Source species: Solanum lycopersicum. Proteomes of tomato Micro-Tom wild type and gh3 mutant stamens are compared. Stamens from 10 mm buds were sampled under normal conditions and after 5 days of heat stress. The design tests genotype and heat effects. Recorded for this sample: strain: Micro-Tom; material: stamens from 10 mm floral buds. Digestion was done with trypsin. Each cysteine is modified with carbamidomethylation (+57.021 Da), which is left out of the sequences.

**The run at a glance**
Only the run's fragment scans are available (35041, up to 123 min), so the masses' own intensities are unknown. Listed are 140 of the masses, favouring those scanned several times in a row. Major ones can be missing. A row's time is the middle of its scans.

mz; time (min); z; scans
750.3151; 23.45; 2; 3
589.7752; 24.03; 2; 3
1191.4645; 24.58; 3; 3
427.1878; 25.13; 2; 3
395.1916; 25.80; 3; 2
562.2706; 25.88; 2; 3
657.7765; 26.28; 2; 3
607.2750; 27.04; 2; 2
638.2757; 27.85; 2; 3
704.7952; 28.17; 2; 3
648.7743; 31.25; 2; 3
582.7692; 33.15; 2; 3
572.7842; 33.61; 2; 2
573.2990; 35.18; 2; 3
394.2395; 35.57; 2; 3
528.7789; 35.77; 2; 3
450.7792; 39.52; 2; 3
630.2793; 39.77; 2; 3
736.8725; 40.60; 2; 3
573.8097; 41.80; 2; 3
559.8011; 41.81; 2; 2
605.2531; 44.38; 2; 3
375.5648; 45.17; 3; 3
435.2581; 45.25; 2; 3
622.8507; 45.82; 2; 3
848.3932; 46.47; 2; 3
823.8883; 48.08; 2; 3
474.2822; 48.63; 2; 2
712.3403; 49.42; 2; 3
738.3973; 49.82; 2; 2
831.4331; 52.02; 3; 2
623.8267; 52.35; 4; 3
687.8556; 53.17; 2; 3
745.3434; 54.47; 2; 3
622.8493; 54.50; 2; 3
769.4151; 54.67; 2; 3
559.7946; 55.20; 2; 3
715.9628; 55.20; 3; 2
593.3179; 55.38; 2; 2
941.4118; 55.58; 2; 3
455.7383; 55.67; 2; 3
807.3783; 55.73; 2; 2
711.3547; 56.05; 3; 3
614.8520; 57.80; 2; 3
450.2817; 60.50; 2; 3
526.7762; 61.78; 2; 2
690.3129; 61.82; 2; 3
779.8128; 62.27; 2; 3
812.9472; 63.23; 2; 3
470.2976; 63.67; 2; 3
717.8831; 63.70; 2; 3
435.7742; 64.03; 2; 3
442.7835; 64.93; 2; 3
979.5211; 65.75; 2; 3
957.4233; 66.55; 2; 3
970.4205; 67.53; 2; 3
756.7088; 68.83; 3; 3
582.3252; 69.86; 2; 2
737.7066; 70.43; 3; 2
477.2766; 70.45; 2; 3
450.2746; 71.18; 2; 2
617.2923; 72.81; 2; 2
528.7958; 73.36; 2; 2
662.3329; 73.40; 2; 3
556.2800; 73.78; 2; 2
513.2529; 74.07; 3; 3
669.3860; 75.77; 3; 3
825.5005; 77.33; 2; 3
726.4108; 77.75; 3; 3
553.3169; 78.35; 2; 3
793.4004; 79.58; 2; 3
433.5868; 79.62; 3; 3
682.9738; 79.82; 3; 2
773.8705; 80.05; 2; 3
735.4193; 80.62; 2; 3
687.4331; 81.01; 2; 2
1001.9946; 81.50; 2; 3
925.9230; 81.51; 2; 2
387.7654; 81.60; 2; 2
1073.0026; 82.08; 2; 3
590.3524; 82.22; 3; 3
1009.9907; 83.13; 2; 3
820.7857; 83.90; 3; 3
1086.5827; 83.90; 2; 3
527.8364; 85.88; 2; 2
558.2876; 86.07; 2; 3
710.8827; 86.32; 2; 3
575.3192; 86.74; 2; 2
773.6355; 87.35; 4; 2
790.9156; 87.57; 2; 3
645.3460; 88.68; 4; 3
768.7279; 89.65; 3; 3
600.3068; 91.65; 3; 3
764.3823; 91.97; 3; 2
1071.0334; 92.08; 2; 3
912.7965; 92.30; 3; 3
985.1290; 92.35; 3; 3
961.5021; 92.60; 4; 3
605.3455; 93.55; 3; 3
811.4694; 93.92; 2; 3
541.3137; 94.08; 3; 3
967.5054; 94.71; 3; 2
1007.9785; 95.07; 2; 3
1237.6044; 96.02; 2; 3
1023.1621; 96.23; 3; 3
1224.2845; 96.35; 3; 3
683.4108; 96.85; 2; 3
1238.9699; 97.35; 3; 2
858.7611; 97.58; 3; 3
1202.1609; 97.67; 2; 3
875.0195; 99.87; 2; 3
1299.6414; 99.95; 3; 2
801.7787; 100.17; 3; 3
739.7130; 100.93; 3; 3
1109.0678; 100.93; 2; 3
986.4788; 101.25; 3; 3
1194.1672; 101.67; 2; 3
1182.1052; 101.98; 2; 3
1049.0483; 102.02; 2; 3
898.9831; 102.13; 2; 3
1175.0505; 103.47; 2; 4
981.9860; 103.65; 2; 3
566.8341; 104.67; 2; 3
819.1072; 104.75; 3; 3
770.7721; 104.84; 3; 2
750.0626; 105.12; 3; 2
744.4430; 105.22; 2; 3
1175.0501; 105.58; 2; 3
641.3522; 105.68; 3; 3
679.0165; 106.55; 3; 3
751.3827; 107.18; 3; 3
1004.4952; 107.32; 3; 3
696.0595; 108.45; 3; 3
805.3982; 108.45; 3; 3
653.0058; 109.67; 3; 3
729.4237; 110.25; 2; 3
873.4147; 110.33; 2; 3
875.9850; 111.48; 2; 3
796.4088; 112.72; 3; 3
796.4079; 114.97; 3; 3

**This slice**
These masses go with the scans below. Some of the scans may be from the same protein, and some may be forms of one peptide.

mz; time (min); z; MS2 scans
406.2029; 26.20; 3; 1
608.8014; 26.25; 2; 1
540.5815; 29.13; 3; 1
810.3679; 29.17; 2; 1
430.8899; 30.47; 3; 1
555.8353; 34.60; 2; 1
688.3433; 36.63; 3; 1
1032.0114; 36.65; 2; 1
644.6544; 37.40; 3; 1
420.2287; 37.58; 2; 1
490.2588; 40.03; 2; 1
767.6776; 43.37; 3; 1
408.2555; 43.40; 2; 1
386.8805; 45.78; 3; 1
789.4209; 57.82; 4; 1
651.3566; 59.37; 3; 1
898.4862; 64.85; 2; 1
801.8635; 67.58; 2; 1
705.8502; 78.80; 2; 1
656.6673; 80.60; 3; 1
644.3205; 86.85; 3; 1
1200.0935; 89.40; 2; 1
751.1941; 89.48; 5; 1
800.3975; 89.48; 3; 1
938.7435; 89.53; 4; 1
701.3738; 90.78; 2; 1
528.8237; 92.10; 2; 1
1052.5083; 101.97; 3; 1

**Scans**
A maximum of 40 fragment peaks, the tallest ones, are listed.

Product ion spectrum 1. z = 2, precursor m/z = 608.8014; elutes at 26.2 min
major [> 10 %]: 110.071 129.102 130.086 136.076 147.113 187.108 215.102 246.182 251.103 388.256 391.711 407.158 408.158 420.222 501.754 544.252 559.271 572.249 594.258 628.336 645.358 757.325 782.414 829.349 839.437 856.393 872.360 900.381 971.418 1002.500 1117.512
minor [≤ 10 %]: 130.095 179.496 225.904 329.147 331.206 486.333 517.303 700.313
Fragment ions:
110.071 immonium H
129.102 y1-H2O
130.086 y1-NH3
136.076 immonium Y
147.113 y1
187.108 a2
215.102 b2
246.182 y2
329.147 int. QEA
388.256 y4
391.711 y7^2
420.222 y8^2
501.754 y9^2
517.303 y5
544.252 a5
559.271 y10^2
572.249 b5
628.336 y6-NH3
645.358 y6
700.313 b6
782.414 y7
829.349 b7
839.437 y8
900.381 b8
971.418 b9
1002.500 y9
Hits:
1. VDYGHQEAAVK (0.99)

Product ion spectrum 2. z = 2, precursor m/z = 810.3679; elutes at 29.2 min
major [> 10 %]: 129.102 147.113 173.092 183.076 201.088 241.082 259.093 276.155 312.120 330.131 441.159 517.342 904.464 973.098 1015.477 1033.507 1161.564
Fragment ions:
129.102 y1-H2O
147.113 y1
173.092 a2
183.076 b2-H2O
201.088 b2
241.082 int. EE-H2O
259.093 int. EE
276.155 y2
312.120 b3-H2O
330.131 b3
441.159 b4-H2O
904.464 y7
1033.507 y8
1161.564 y9
Hits:
1. EAEEQEEEELKEK (0.99)

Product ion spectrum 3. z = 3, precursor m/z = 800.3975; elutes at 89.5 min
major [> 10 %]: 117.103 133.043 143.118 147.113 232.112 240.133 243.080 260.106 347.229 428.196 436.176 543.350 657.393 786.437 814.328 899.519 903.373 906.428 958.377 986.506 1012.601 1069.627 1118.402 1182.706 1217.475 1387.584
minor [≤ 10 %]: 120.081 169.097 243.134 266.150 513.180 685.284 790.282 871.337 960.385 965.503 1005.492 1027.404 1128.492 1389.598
Fragment ions:
133.043 immonium C(cam)
147.113 y1
169.097 int. PA
232.112 a2
243.134 int. IE
260.106 b2
266.150 int. PAP
347.229 y3
428.196 b4
543.350 y5
657.393 y6
685.284 b6
786.437 y7
814.328 b7
871.337 b8
899.519 y8
958.377 b9
986.506 y18^2
1012.601 y9
1069.627 y10
1118.402 b10
1182.706 y11
1217.475 b11
1387.584 b13
Hits:
1. VCPAPCEGSCVLGIIENPVSIK (0.99)

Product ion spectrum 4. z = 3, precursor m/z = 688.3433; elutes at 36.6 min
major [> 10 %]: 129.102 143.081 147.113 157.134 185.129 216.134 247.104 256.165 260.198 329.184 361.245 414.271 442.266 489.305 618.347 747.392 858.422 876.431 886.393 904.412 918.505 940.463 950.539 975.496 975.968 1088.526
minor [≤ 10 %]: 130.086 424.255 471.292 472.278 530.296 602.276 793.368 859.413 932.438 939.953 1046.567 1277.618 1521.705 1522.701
Fragment ions:
129.102 y1-H2O
130.086 y1-NH3
143.081 int. AA
147.113 y1
157.134 a2
185.129 b2
216.134 int. SK
256.165 b3
260.198 y2
329.184 b7^2
361.245 y3
471.292 y4-H2O
472.278 y4-NH3
489.305 y4
618.347 y5
747.392 y6
858.422 y7-H2O
859.413 y7-NH3
876.431 y7
939.953 y17^2
940.463 y17^2 M+1
975.496 y8
1088.526 b11
1277.618 y11
1521.705 y13
1522.701 y13 M+1
Hits:
1. LAAASKDESSQVEEEQTLK (0.99)

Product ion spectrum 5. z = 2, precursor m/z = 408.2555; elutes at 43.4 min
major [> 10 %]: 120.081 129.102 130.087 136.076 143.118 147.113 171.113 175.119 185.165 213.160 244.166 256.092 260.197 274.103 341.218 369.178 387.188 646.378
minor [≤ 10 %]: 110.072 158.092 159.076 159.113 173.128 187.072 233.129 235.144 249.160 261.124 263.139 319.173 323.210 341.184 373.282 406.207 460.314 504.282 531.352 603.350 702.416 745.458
Fragment ions:
129.102 y1-H2O
130.087 y1-NH3
136.076 immonium Y
147.113 y1
185.165 a2
213.160 b2
244.166 y2
323.210 y3-H2O
341.218 y3
504.282 y4
603.350 y5
702.416 y6
Hits:
1. IVVYPPK (0.99)

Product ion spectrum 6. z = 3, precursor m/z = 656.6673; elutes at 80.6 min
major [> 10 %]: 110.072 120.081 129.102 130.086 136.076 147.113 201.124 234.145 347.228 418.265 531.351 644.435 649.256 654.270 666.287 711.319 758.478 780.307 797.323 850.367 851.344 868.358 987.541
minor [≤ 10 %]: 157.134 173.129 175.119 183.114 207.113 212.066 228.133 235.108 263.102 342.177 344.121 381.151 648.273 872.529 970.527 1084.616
Fragment ions:
110.072 immonium H
129.102 y1-H2O
130.086 y1-NH3
147.113 y1
201.124 y4-NH3^2
228.133 int. NL
234.145 y2
342.177 int. NNL
344.121 int. DNN
347.228 y3
381.151 b3
418.265 y4
531.351 y5
644.435 y6
648.273 b6-H2O
649.256 b6-NH3
654.270 b12-NH3^2
666.287 b6
758.478 y7
780.307 b7-NH3
797.323 b7
851.344 b8-NH3
868.358 b8
872.529 y8
970.527 y9-NH3
987.541 y9
Hits:
1. QDHGLDMALDNNLIALSK (0.99)

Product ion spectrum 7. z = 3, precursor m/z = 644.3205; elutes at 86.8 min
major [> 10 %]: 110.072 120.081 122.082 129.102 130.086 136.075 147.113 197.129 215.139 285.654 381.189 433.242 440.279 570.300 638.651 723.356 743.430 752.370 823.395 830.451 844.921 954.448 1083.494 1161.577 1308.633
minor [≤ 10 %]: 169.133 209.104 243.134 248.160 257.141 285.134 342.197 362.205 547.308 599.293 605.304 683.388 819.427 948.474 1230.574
Fragment ions:
110.072 immonium H
120.081 immonium F
129.102 y1-H2O
130.086 y1-NH3
147.113 y1
209.104 int. HA
215.139 a2
243.134 b2
248.160 y2
257.141 int. HF-CO
285.134 int. HF
285.654 y5^2
342.197 y6^2
362.205 y3
381.189 int. SGVH
433.242 y4
570.300 y5
605.304 b6-H2O
638.651 prec-NH3^3
683.388 y6
723.356 y12^2
752.370 b7-H2O
830.451 y7
844.921 y15^2
954.448 b9-H2O
1083.494 b10-H2O
1161.577 y10
1230.574 b11-H2O
1308.633 y11
Hits:
1. ELSGVHFAMEFLHANTK (0.99)

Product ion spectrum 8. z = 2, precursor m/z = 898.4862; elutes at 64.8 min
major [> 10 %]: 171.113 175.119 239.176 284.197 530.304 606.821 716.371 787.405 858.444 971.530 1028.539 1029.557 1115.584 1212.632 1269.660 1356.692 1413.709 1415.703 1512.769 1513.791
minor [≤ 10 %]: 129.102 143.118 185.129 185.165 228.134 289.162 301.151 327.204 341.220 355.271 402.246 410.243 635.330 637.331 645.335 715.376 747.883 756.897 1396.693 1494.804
Fragment ions:
143.118 a2
171.113 b2
175.119 y1
185.129 int. AI
228.134 int. LN
284.197 b3
289.162 y2
301.151 int. VGSG
327.204 int. LAAA
341.220 int. AIVG
402.246 y3
530.304 y4
606.821 y12^2
635.330 y13^2
645.335 y5
716.371 y6
747.883 y16-H2O^2
756.897 y16^2
787.405 y7
858.444 y8
971.530 y9
1028.539 y10
1115.584 y11
1212.632 y12
1269.660 y13
1356.692 y14
1396.693 y15-NH3
1413.709 y15
1512.769 y16
Hits:
1. VAIVGSGPSGLAAADQLNR (0.99)

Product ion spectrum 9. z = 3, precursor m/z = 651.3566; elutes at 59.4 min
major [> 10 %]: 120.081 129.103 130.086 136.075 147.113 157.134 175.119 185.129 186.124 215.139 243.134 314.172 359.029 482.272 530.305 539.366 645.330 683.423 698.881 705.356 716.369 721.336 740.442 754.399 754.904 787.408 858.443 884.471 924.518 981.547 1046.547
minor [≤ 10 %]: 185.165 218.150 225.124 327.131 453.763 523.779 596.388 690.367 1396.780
Relative to scan 8, this peptide measures about 156.09 Da heavier. Shared peaks include scan 8's y1, y4, y5, y6, y7 and y8.
Fragment ions:
120.081 b2-NH3^2
175.119 y1
453.763 b10-H2O^2
482.272 b11-H2O^2
530.305 y4
539.366 b5
596.388 b6
645.330 y5
683.423 b7
716.369 y6
740.442 b8
787.408 y7
858.443 y8
924.518 b10
981.547 b11
Hits:
1. RVAIVGSGPSGLAAADQLNR (0.90)

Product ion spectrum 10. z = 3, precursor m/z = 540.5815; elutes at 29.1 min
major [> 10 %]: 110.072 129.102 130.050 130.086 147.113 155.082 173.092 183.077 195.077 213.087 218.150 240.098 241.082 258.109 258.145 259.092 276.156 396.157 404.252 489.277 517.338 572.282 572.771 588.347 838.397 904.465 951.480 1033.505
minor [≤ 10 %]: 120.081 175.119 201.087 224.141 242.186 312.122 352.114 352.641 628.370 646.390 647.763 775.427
Same neutral mass as scan 2, at another charge and at about the same time. Recurring here: scan 2's b2, y1, y2, y7 and y8.
Fragment ions:
129.102 y1-H2O
130.086 y1-NH3
147.113 y1
173.092 a2
183.077 b2-H2O
201.087 b2
258.145 y2-H2O
276.156 y2
312.122 b3-H2O
404.252 y3
517.338 y4
572.282 y9-H2O^2
572.771 y9-NH3^2
628.370 y5-H2O
775.427 y6
904.465 y7
1033.505 y8
Hits:
1. EAEEQEEEELKEK (0.99)

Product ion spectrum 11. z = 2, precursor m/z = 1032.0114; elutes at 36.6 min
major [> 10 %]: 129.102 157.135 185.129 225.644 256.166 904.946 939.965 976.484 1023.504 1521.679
The same neutral mass as scan 4, in a different charge state and at about the same time. Recurring here: that scan's b2, b3, y13 and y17^2.
Fragment ions:
129.102 y1-H2O
157.135 a2
185.129 b2
256.166 b3
939.965 y17^2
1023.504 prec-NH3^2
1521.679 y13
Hits:
1. LAAASKDESSQVEEEQTLK (0.60)

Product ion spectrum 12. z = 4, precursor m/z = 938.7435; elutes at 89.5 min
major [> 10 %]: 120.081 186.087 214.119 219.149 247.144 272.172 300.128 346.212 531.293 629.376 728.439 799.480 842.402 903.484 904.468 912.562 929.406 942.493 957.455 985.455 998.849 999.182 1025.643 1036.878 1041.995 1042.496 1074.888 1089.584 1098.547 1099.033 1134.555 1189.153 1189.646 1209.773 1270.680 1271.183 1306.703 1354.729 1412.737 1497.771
Fragment ions:
120.081 immonium F
186.087 int. NA
214.119 int. VN
219.149 a2
247.144 b2
272.172 y2
300.128 int. NAN
346.212 b3
531.293 b5
629.376 y6
728.439 y7
799.480 y8
903.484 y25^3
912.562 y9
998.849 y28^3
999.182 y28^3 M+1
1025.643 y10
1189.153 y22^2
1189.646 y22^2 M+1
1209.773 y12
1270.680 y23^2
1271.183 y23^2 M+1
1354.729 y25^2
1497.771 y28^2
Hits:
1. FVVNANIGNDPAYSLDSLREDHDAIILAVGATKPR (0.90)

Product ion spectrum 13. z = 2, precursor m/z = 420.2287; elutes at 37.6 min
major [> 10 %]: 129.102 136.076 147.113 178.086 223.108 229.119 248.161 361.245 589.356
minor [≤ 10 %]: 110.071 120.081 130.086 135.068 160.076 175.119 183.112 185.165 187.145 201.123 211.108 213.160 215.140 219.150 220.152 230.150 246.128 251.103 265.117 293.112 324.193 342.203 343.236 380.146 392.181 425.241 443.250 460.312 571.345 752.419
Fragment ions:
129.102 y1-H2O
130.086 y1-NH3
136.076 immonium Y
147.113 y1
185.165 int. VL-CO
187.145 int. LT-CO
201.123 int. EV-CO
211.108 int. EV-H2O
213.160 int. VL
215.140 int. LT
223.108 a2
229.119 int. EV
230.150 y2-H2O
248.161 y2
251.103 b2
265.117 int. YE-CO
293.112 int. YE
324.193 int. EVL-H2O
342.203 int. EVL
343.236 y3-H2O
361.245 y3
380.146 b3
392.181 int. YEV
443.250 int. EVLT
460.312 y4
571.345 y5-H2O
589.356 y5
752.419 y6
Hits:
1. SYEVLTK (0.99)

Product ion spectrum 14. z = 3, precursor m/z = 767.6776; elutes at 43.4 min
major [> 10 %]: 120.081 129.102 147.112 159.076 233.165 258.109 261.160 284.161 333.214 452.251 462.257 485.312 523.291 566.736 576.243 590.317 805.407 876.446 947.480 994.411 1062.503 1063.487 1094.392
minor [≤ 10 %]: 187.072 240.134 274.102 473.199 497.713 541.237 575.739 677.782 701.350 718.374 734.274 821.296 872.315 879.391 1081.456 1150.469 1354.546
Fragment ions:
120.081 immonium F
129.102 y1-H2O
147.112 y1
159.076 int. SA
187.072 int. AD
233.165 a2
258.109 int. QE
261.160 b2
274.102 int. SAD
333.214 y3
462.257 y4
473.199 int. SQQE
497.713 b8^2
541.237 b9^2
575.739 b10-H2O^2
590.317 y5
677.782 b12^2
701.350 y6-NH3
718.374 y6
805.407 y7
876.446 y8
879.391 b7
947.480 y9
994.411 b8
1062.503 y10
1081.456 b9
1150.469 b10-H2O
1354.546 b12
Hits:
1. FLMKDDEDSSADAASQQESVK (0.99)

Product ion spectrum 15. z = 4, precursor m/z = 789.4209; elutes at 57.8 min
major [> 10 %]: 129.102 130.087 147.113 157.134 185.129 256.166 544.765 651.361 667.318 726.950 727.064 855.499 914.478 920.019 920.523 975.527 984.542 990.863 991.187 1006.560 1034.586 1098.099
Relative to scan 4, this peptide measures about 1091.65 Da heavier. Recurring here: that scan's b2, b3 and y1.
Fragment ions:
129.102 y1-H2O
130.087 y1-NH3
147.113 y1
157.134 a2
185.129 b2
256.166 b3
544.765 b11^2
726.950 y13^2
855.499 y15^2
914.478 y24^3
920.019 y16^2
920.523 y16^2 M+1
975.527 y17-H2O^2
984.542 y17^2
990.863 y27^3
1098.099 y19^2
Hits:
1. LAAASKDESSQVEEEQTLKRPIQVAEAVK (0.90)

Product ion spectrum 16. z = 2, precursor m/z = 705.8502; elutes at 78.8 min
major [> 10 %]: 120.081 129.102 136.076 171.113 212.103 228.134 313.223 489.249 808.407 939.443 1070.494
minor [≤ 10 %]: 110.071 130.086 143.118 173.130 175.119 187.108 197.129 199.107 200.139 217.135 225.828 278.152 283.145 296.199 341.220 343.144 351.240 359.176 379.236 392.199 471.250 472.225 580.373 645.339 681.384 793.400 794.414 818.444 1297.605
Fragment ions:
129.102 y1-H2O
130.086 y1-NH3
136.076 immonium Y
143.118 a2
171.113 b2
197.129 int. VP
200.139 a3
212.103 int. PN
228.134 b3
278.152 y2
313.223 a4
341.220 b4
343.144 int. PNM
359.176 int. GGLM
392.199 y3
472.225 y4-NH3
489.249 y4
645.339 y6
808.407 y7
939.443 y8
1070.494 y9
1297.605 y12
Hits:
1. IGGLMMYGVPNMK (0.99)

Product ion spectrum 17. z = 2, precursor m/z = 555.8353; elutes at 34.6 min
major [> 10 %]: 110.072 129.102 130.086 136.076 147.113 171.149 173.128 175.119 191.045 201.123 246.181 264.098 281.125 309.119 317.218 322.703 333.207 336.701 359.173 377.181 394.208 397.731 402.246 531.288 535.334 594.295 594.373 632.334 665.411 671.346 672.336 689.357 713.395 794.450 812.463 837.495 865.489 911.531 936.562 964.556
Fragment ions:
129.102 y1-H2O
130.086 y1-NH3
147.113 y1
246.181 y2
317.218 y3
333.207 b6^2
397.731 b7^2
594.373 b5
665.411 b6
794.450 b7
837.495 a8
865.489 b8
936.562 a9
964.556 b9
Hits:
1. RPIQVAEAVK (0.99)

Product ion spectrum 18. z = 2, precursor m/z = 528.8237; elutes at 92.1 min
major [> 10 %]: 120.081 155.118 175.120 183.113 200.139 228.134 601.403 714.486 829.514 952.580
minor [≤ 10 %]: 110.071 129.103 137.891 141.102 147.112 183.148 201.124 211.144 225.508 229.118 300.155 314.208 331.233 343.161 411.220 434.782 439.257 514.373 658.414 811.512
Fragment ions:
175.120 y1
183.113 int. LS-H2O
200.139 a2
201.124 int. LS
228.134 b2
229.118 int. ID
314.208 int. LSL
343.161 b3
514.373 y4
601.403 y5
714.486 y6
829.514 y7
Hits:
1. NIDLSLLLR (0.99)

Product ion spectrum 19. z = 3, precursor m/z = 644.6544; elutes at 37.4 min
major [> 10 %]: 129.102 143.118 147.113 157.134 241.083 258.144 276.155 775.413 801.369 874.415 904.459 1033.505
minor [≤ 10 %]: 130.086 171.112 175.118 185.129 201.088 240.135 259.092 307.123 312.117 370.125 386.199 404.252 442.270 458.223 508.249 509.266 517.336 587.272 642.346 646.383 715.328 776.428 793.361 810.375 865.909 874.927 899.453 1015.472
Compared with scan 10, the neutral mass is about 312.22 Da heavier. Shared peaks include scan 10's y1, y2, y3, y4, y6, y7 and y8.
Fragment ions:
129.102 y1-H2O
130.086 y1-NH3
147.113 y1
157.134 a2
185.129 b2
201.088 int. EA
241.083 int. EE-H2O
258.144 y2-H2O
259.092 int. EE
276.155 y2
386.199 b7^2
404.252 y3
442.270 b4
458.223 int. KEAE
508.249 y8-H2O^2
517.336 y4
642.346 b6
646.383 y5
775.413 y6
801.369 y13-H2O^2
810.375 y13^2
865.909 y14-NH3^2
874.415 y14^2
899.453 b8
904.459 y7
1033.505 y8
Hits:
1. AIKEAEEQEEEELKEK (0.99)

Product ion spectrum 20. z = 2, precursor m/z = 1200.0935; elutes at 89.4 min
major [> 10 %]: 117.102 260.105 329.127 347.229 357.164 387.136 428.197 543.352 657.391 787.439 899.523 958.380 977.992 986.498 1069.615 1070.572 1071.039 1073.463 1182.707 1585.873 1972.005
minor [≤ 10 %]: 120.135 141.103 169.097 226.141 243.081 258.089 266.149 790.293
The same neutral mass as scan 3, in a different charge state and at about the same time. The peaks in common include scan 3's b9, y3, y5, y6, y8, y10, y11 and y18^2.
Fragment ions:
141.103 int. PA-CO
169.097 int. PA
258.089 int. CP
260.105 b2
266.149 int. PAP
329.127 int. CPA
347.229 y3
357.164 b3
387.136 int. PCE
428.197 b4
543.352 y5
657.391 y6
899.523 y8
958.380 b9
977.992 y18-NH3^2
986.498 y18^2
1069.615 y10
1182.707 y11
1585.873 y15
1972.005 y18
Hits:
1. VCPAPCEGSCVLGIIENPVSIK (0.99)

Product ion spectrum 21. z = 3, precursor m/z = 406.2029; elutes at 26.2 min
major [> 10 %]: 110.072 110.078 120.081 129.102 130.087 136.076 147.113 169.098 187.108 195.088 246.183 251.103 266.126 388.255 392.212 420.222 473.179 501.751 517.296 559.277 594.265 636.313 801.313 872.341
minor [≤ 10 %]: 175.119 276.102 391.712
Same neutral mass as scan 1, at another charge and at about the same time. Shared peaks include scan 1's y1, y2, y4, y5, y7^2, y8^2, y9^2 and y10^2.
Fragment ions:
110.072 immonium H
129.102 y1-H2O
130.087 y1-NH3
136.076 immonium Y
147.113 y1
187.108 a2
195.088 int. GH
246.183 y2
266.126 int. HQ
388.255 y4
391.712 y7^2
420.222 y8^2
473.179 int. DYGH
501.751 y9^2
517.296 y5
559.277 y10^2
Hits:
1. VDYGHQEAAVK (0.99)

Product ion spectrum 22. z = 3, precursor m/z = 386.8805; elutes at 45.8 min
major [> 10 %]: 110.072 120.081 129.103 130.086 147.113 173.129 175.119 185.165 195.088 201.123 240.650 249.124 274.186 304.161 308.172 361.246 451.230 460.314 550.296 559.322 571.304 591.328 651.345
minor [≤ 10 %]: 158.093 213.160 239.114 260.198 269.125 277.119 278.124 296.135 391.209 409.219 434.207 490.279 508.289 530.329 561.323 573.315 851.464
Fragment ions:
110.072 immonium H
120.081 immonium F
158.093 y1-NH3
173.129 int. TV-CO
175.119 y1
195.088 int. GH
201.123 int. TV
239.114 int. HT
249.124 int. FE-CO
277.119 int. FE
278.124 int. GHT-H2O
296.135 int. GHT
304.161 y2
308.172 b3
391.209 b4-H2O
409.219 b4
434.207 y3-NH3
451.230 y3
490.279 b5-H2O
508.289 b5
550.296 y4
591.328 b6-H2O
651.345 y5
851.464 y7
Hits:
1. LGHTVTVFER (0.99)

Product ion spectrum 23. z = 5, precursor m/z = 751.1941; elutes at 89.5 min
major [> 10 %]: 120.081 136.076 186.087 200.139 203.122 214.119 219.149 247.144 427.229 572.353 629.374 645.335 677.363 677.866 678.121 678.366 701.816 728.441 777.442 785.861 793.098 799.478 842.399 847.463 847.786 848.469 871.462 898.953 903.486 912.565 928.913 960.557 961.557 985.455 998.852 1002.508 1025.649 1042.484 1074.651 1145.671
Same neutral mass as scan 12, at another charge and at about the same time. Shared peaks include scan 12's b2, y6, y7, y8, y9, y10, y25^3 and y28^3.
Fragment ions:
120.081 immonium F
136.076 immonium Y
186.087 int. NA
214.119 int. VN
219.149 a2
247.144 b2
572.353 y5
629.374 y6
645.335 b6
728.441 y7
793.098 y22^3
799.478 y8
847.463 y23^3
903.486 y25^3
912.565 y9
998.852 y28^3
1025.649 y10
Hits:
1. FVVNANIGNDPAYSLDSLREDHDAIILAVGATKPR (0.90)

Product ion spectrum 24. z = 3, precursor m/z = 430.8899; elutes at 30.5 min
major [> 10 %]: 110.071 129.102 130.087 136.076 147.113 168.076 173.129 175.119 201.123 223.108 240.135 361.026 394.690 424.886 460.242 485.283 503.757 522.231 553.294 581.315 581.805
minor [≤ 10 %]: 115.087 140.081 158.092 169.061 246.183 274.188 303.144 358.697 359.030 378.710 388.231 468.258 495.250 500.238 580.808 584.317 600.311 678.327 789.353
Fragment ions:
136.076 immonium Y
158.092 a2
168.076 b2-H2O
169.061 b2-NH3
175.119 y1
274.188 y2
378.710 y6^2
388.231 y3
394.690 b7-H2O^2
424.886 prec-H2O^3
460.242 y7^2
468.258 y4-NH3
485.283 y4
500.238 b9-H2O^2
503.757 y8^2
522.231 int. SYRD
553.294 y9^2
581.805 y10^2
600.311 y5
789.353 b7-NH3
Hits:
1. QGVSYRDPNVR (0.99)

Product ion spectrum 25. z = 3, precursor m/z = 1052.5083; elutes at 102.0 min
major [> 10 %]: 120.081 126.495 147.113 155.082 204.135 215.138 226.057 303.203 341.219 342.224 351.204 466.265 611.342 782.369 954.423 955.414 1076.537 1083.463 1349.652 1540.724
Fragment ions:
120.081 immonium F
147.113 y1
155.082 int. PG
204.135 y2
215.138 int. IT
303.203 y3
466.265 y4
611.342 int. PGITLE
782.369 y7
954.423 y9
1076.537 b12
1083.463 y10
1349.652 b14
Hits:
1. LSGSAGQSLGAFLCPGITLELEGDSNDYVGK (0.90)

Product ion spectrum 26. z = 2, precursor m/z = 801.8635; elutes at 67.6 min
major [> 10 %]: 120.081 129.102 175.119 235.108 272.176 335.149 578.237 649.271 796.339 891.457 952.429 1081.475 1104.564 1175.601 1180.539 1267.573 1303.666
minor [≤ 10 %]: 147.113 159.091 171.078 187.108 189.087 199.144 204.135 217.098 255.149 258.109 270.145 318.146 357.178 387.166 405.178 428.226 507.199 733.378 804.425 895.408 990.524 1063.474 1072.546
Fragment ions:
120.081 immonium F
171.078 int. ST-H2O
175.119 y1
187.108 int. SV
189.087 int. ST
217.098 b2-H2O
235.108 b2
318.146 b3-H2O
335.149 y2
405.178 b4-H2O
507.199 y4
578.237 y5
649.271 y6
796.339 y7
895.408 y8
952.429 y9
1081.475 y10
1180.539 y11
1267.573 y12
Hits:
1. FSTSVEGVFAAGDCR (0.99)
Another precursor seems to contribute: WLQANVSAEVAASTR (2+, m/z 801.92): b3 428.226, y7 733.378, y8 804.425, y9 891.457, y10 990.524, y11 1104.564, y12 1175.601, y13 1303.666

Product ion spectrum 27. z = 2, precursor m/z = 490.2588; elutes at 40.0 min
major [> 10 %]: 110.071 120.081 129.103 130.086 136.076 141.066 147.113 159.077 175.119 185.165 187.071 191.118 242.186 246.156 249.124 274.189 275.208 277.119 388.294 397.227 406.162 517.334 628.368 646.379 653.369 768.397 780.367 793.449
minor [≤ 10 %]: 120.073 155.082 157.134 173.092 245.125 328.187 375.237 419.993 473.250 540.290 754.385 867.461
Fragment ions:
120.081 immonium F
129.103 y1-H2O
130.086 y1-NH3
147.113 y1
159.077 a2
187.071 b2
242.186 int. LK
249.124 int. FE-CO
275.208 y2
277.119 int. FE
388.294 y3
397.227 y6^2
406.162 int. FEE
517.334 y4
628.368 y5-H2O
646.379 y5
793.449 y6
Hits:
1. DAFEELKK (0.99)
Another precursor seems to contribute: LVDIHEVR (2+, m/z 490.78): y1 175.119, y2 274.189, b3 328.187, y4 540.290, y5 653.369, y6 768.397

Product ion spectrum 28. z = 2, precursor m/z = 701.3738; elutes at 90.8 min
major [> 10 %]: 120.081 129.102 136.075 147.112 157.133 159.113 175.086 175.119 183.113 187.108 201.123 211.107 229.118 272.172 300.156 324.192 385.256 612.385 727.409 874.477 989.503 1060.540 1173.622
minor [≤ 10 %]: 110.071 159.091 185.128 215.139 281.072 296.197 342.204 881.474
Fragment ions:
120.081 immonium F
157.133 int. LA-CO
175.119 y1
185.128 int. LA
201.123 a2
211.107 b2-H2O
229.118 b2
272.172 y2
300.156 int. LAD
324.192 b3-H2O
342.204 b3
385.256 y3
612.385 y5
727.409 y6
874.477 y7
989.503 y8
1060.540 y9
1173.622 y10
Hits:
1. EVLADFDNLLPR (0.99)

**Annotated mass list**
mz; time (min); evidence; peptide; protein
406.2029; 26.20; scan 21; VDYGHQEAAVK; glutamate synthase (NADH) (A0A3Q7FKX4)
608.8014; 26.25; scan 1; VDYGHQEAAVK; glutamate synthase (NADH) (A0A3Q7FKX4)
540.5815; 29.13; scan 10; EAEEQEEEELKEK; glutamate synthase (NADH) (A0A3Q7FKX4)
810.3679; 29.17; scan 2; EAEEQEEEELKEK; glutamate synthase (NADH) (A0A3Q7FKX4)
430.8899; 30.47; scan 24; QGVSYRDPNVR; glutamate synthase (NADH) (A0A3Q7FKX4)
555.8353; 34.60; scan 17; RPIQVAEAVK; glutamate synthase (NADH) (A0A3Q7FKX4)
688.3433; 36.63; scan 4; LAAASKDESSQVEEEQTLK; glutamate synthase (NADH) (A0A3Q7FKX4)
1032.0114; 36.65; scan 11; LAAASKDESSQVEEEQTLK (uncertain); glutamate synthase (NADH) (A0A3Q7FKX4), if the peptide is right
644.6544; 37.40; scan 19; AIKEAEEQEEEELKEK; glutamate synthase (NADH) (A0A3Q7FKX4)
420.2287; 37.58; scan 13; SYEVLTK; glutamate synthase (NADH) (A0A3Q7FKX4)
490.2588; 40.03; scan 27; DAFEELKK; glutamate synthase (NADH) (A0A3Q7FKX4)
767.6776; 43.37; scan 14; FLMKDDEDSSADAASQQESVK; glutamate synthase (NADH) (A0A3Q7FKX4)
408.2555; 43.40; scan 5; IVVYPPK; glutamate synthase (NADH) (A0A3Q7FKX4)
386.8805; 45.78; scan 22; LGHTVTVFER; glutamate synthase (NADH) (A0A3Q7FKX4)
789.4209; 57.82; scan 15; LAAASKDESSQVEEEQTLKRPIQVAEAVK; glutamate synthase (NADH) (A0A3Q7FKX4)
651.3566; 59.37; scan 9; RVAIVGSGPSGLAAADQLNR; glutamate synthase (NADH) (A0A3Q7FKX4)
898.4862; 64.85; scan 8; VAIVGSGPSGLAAADQLNR; glutamate synthase (NADH) (A0A3Q7FKX4)
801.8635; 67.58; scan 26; FSTSVEGVFAAGDCR; glutamate synthase (NADH) (A0A3Q7FKX4)
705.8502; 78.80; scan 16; IGGLMMYGVPNMK; glutamate synthase (NADH) (A0A3Q7FKX4)
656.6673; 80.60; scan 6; QDHGLDMALDNNLIALSK; glutamate synthase (NADH) (A0A3Q7FKX4)
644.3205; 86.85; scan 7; ELSGVHFAMEFLHANTK; glutamate synthase (NADH) (A0A3Q7FKX4)
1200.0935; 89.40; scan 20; VCPAPCEGSCVLGIIENPVSIK; glutamate synthase (NADH) (A0A3Q7FKX4)
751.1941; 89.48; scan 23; FVVNANIGNDPAYSLDSLREDHDAIILAVGATKPR; glutamate synthase (NADH) (A0A3Q7FKX4)
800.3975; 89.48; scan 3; VCPAPCEGSCVLGIIENPVSIK; glutamate synthase (NADH) (A0A3Q7FKX4)
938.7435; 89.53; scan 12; FVVNANIGNDPAYSLDSLREDHDAIILAVGATKPR; glutamate synthase (NADH) (A0A3Q7FKX4)
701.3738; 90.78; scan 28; EVLADFDNLLPR; glutamate synthase (NADH) (A0A3Q7FKX4)
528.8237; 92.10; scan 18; NIDLSLLLR; glutamate synthase (NADH) (A0A3Q7FKX4)
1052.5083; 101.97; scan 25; LSGSAGQSLGAFLCPGITLELEGDSNDYVGK; glutamate synthase (NADH) (A0A3Q7FKX4)

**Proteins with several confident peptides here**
- Scans 1, 2, 3, 4, 5, 6, 7, 8, 9, 10, 12, 13, 14, 15, 16, 17, 18, 19, 20, 21, 22, 23, 24, 25, 26, 27 and 28: 23 peptides of glutamate synthase (NADH) (LOC101254281, A0A3Q7FKX4). These scans cover residues 1346-1354, 1371-1388, 1436-1466, 1473-1479, 1610-1621, 1650-1702, 1712-1722, 1799-1820, 1848-1877, 1881-1893, 1914-1948, 1956-1972, 2044-2054, 2061-2067, 2146-2160 and 2183-2203 of its 2210 residues. Scan 11 may belong here too.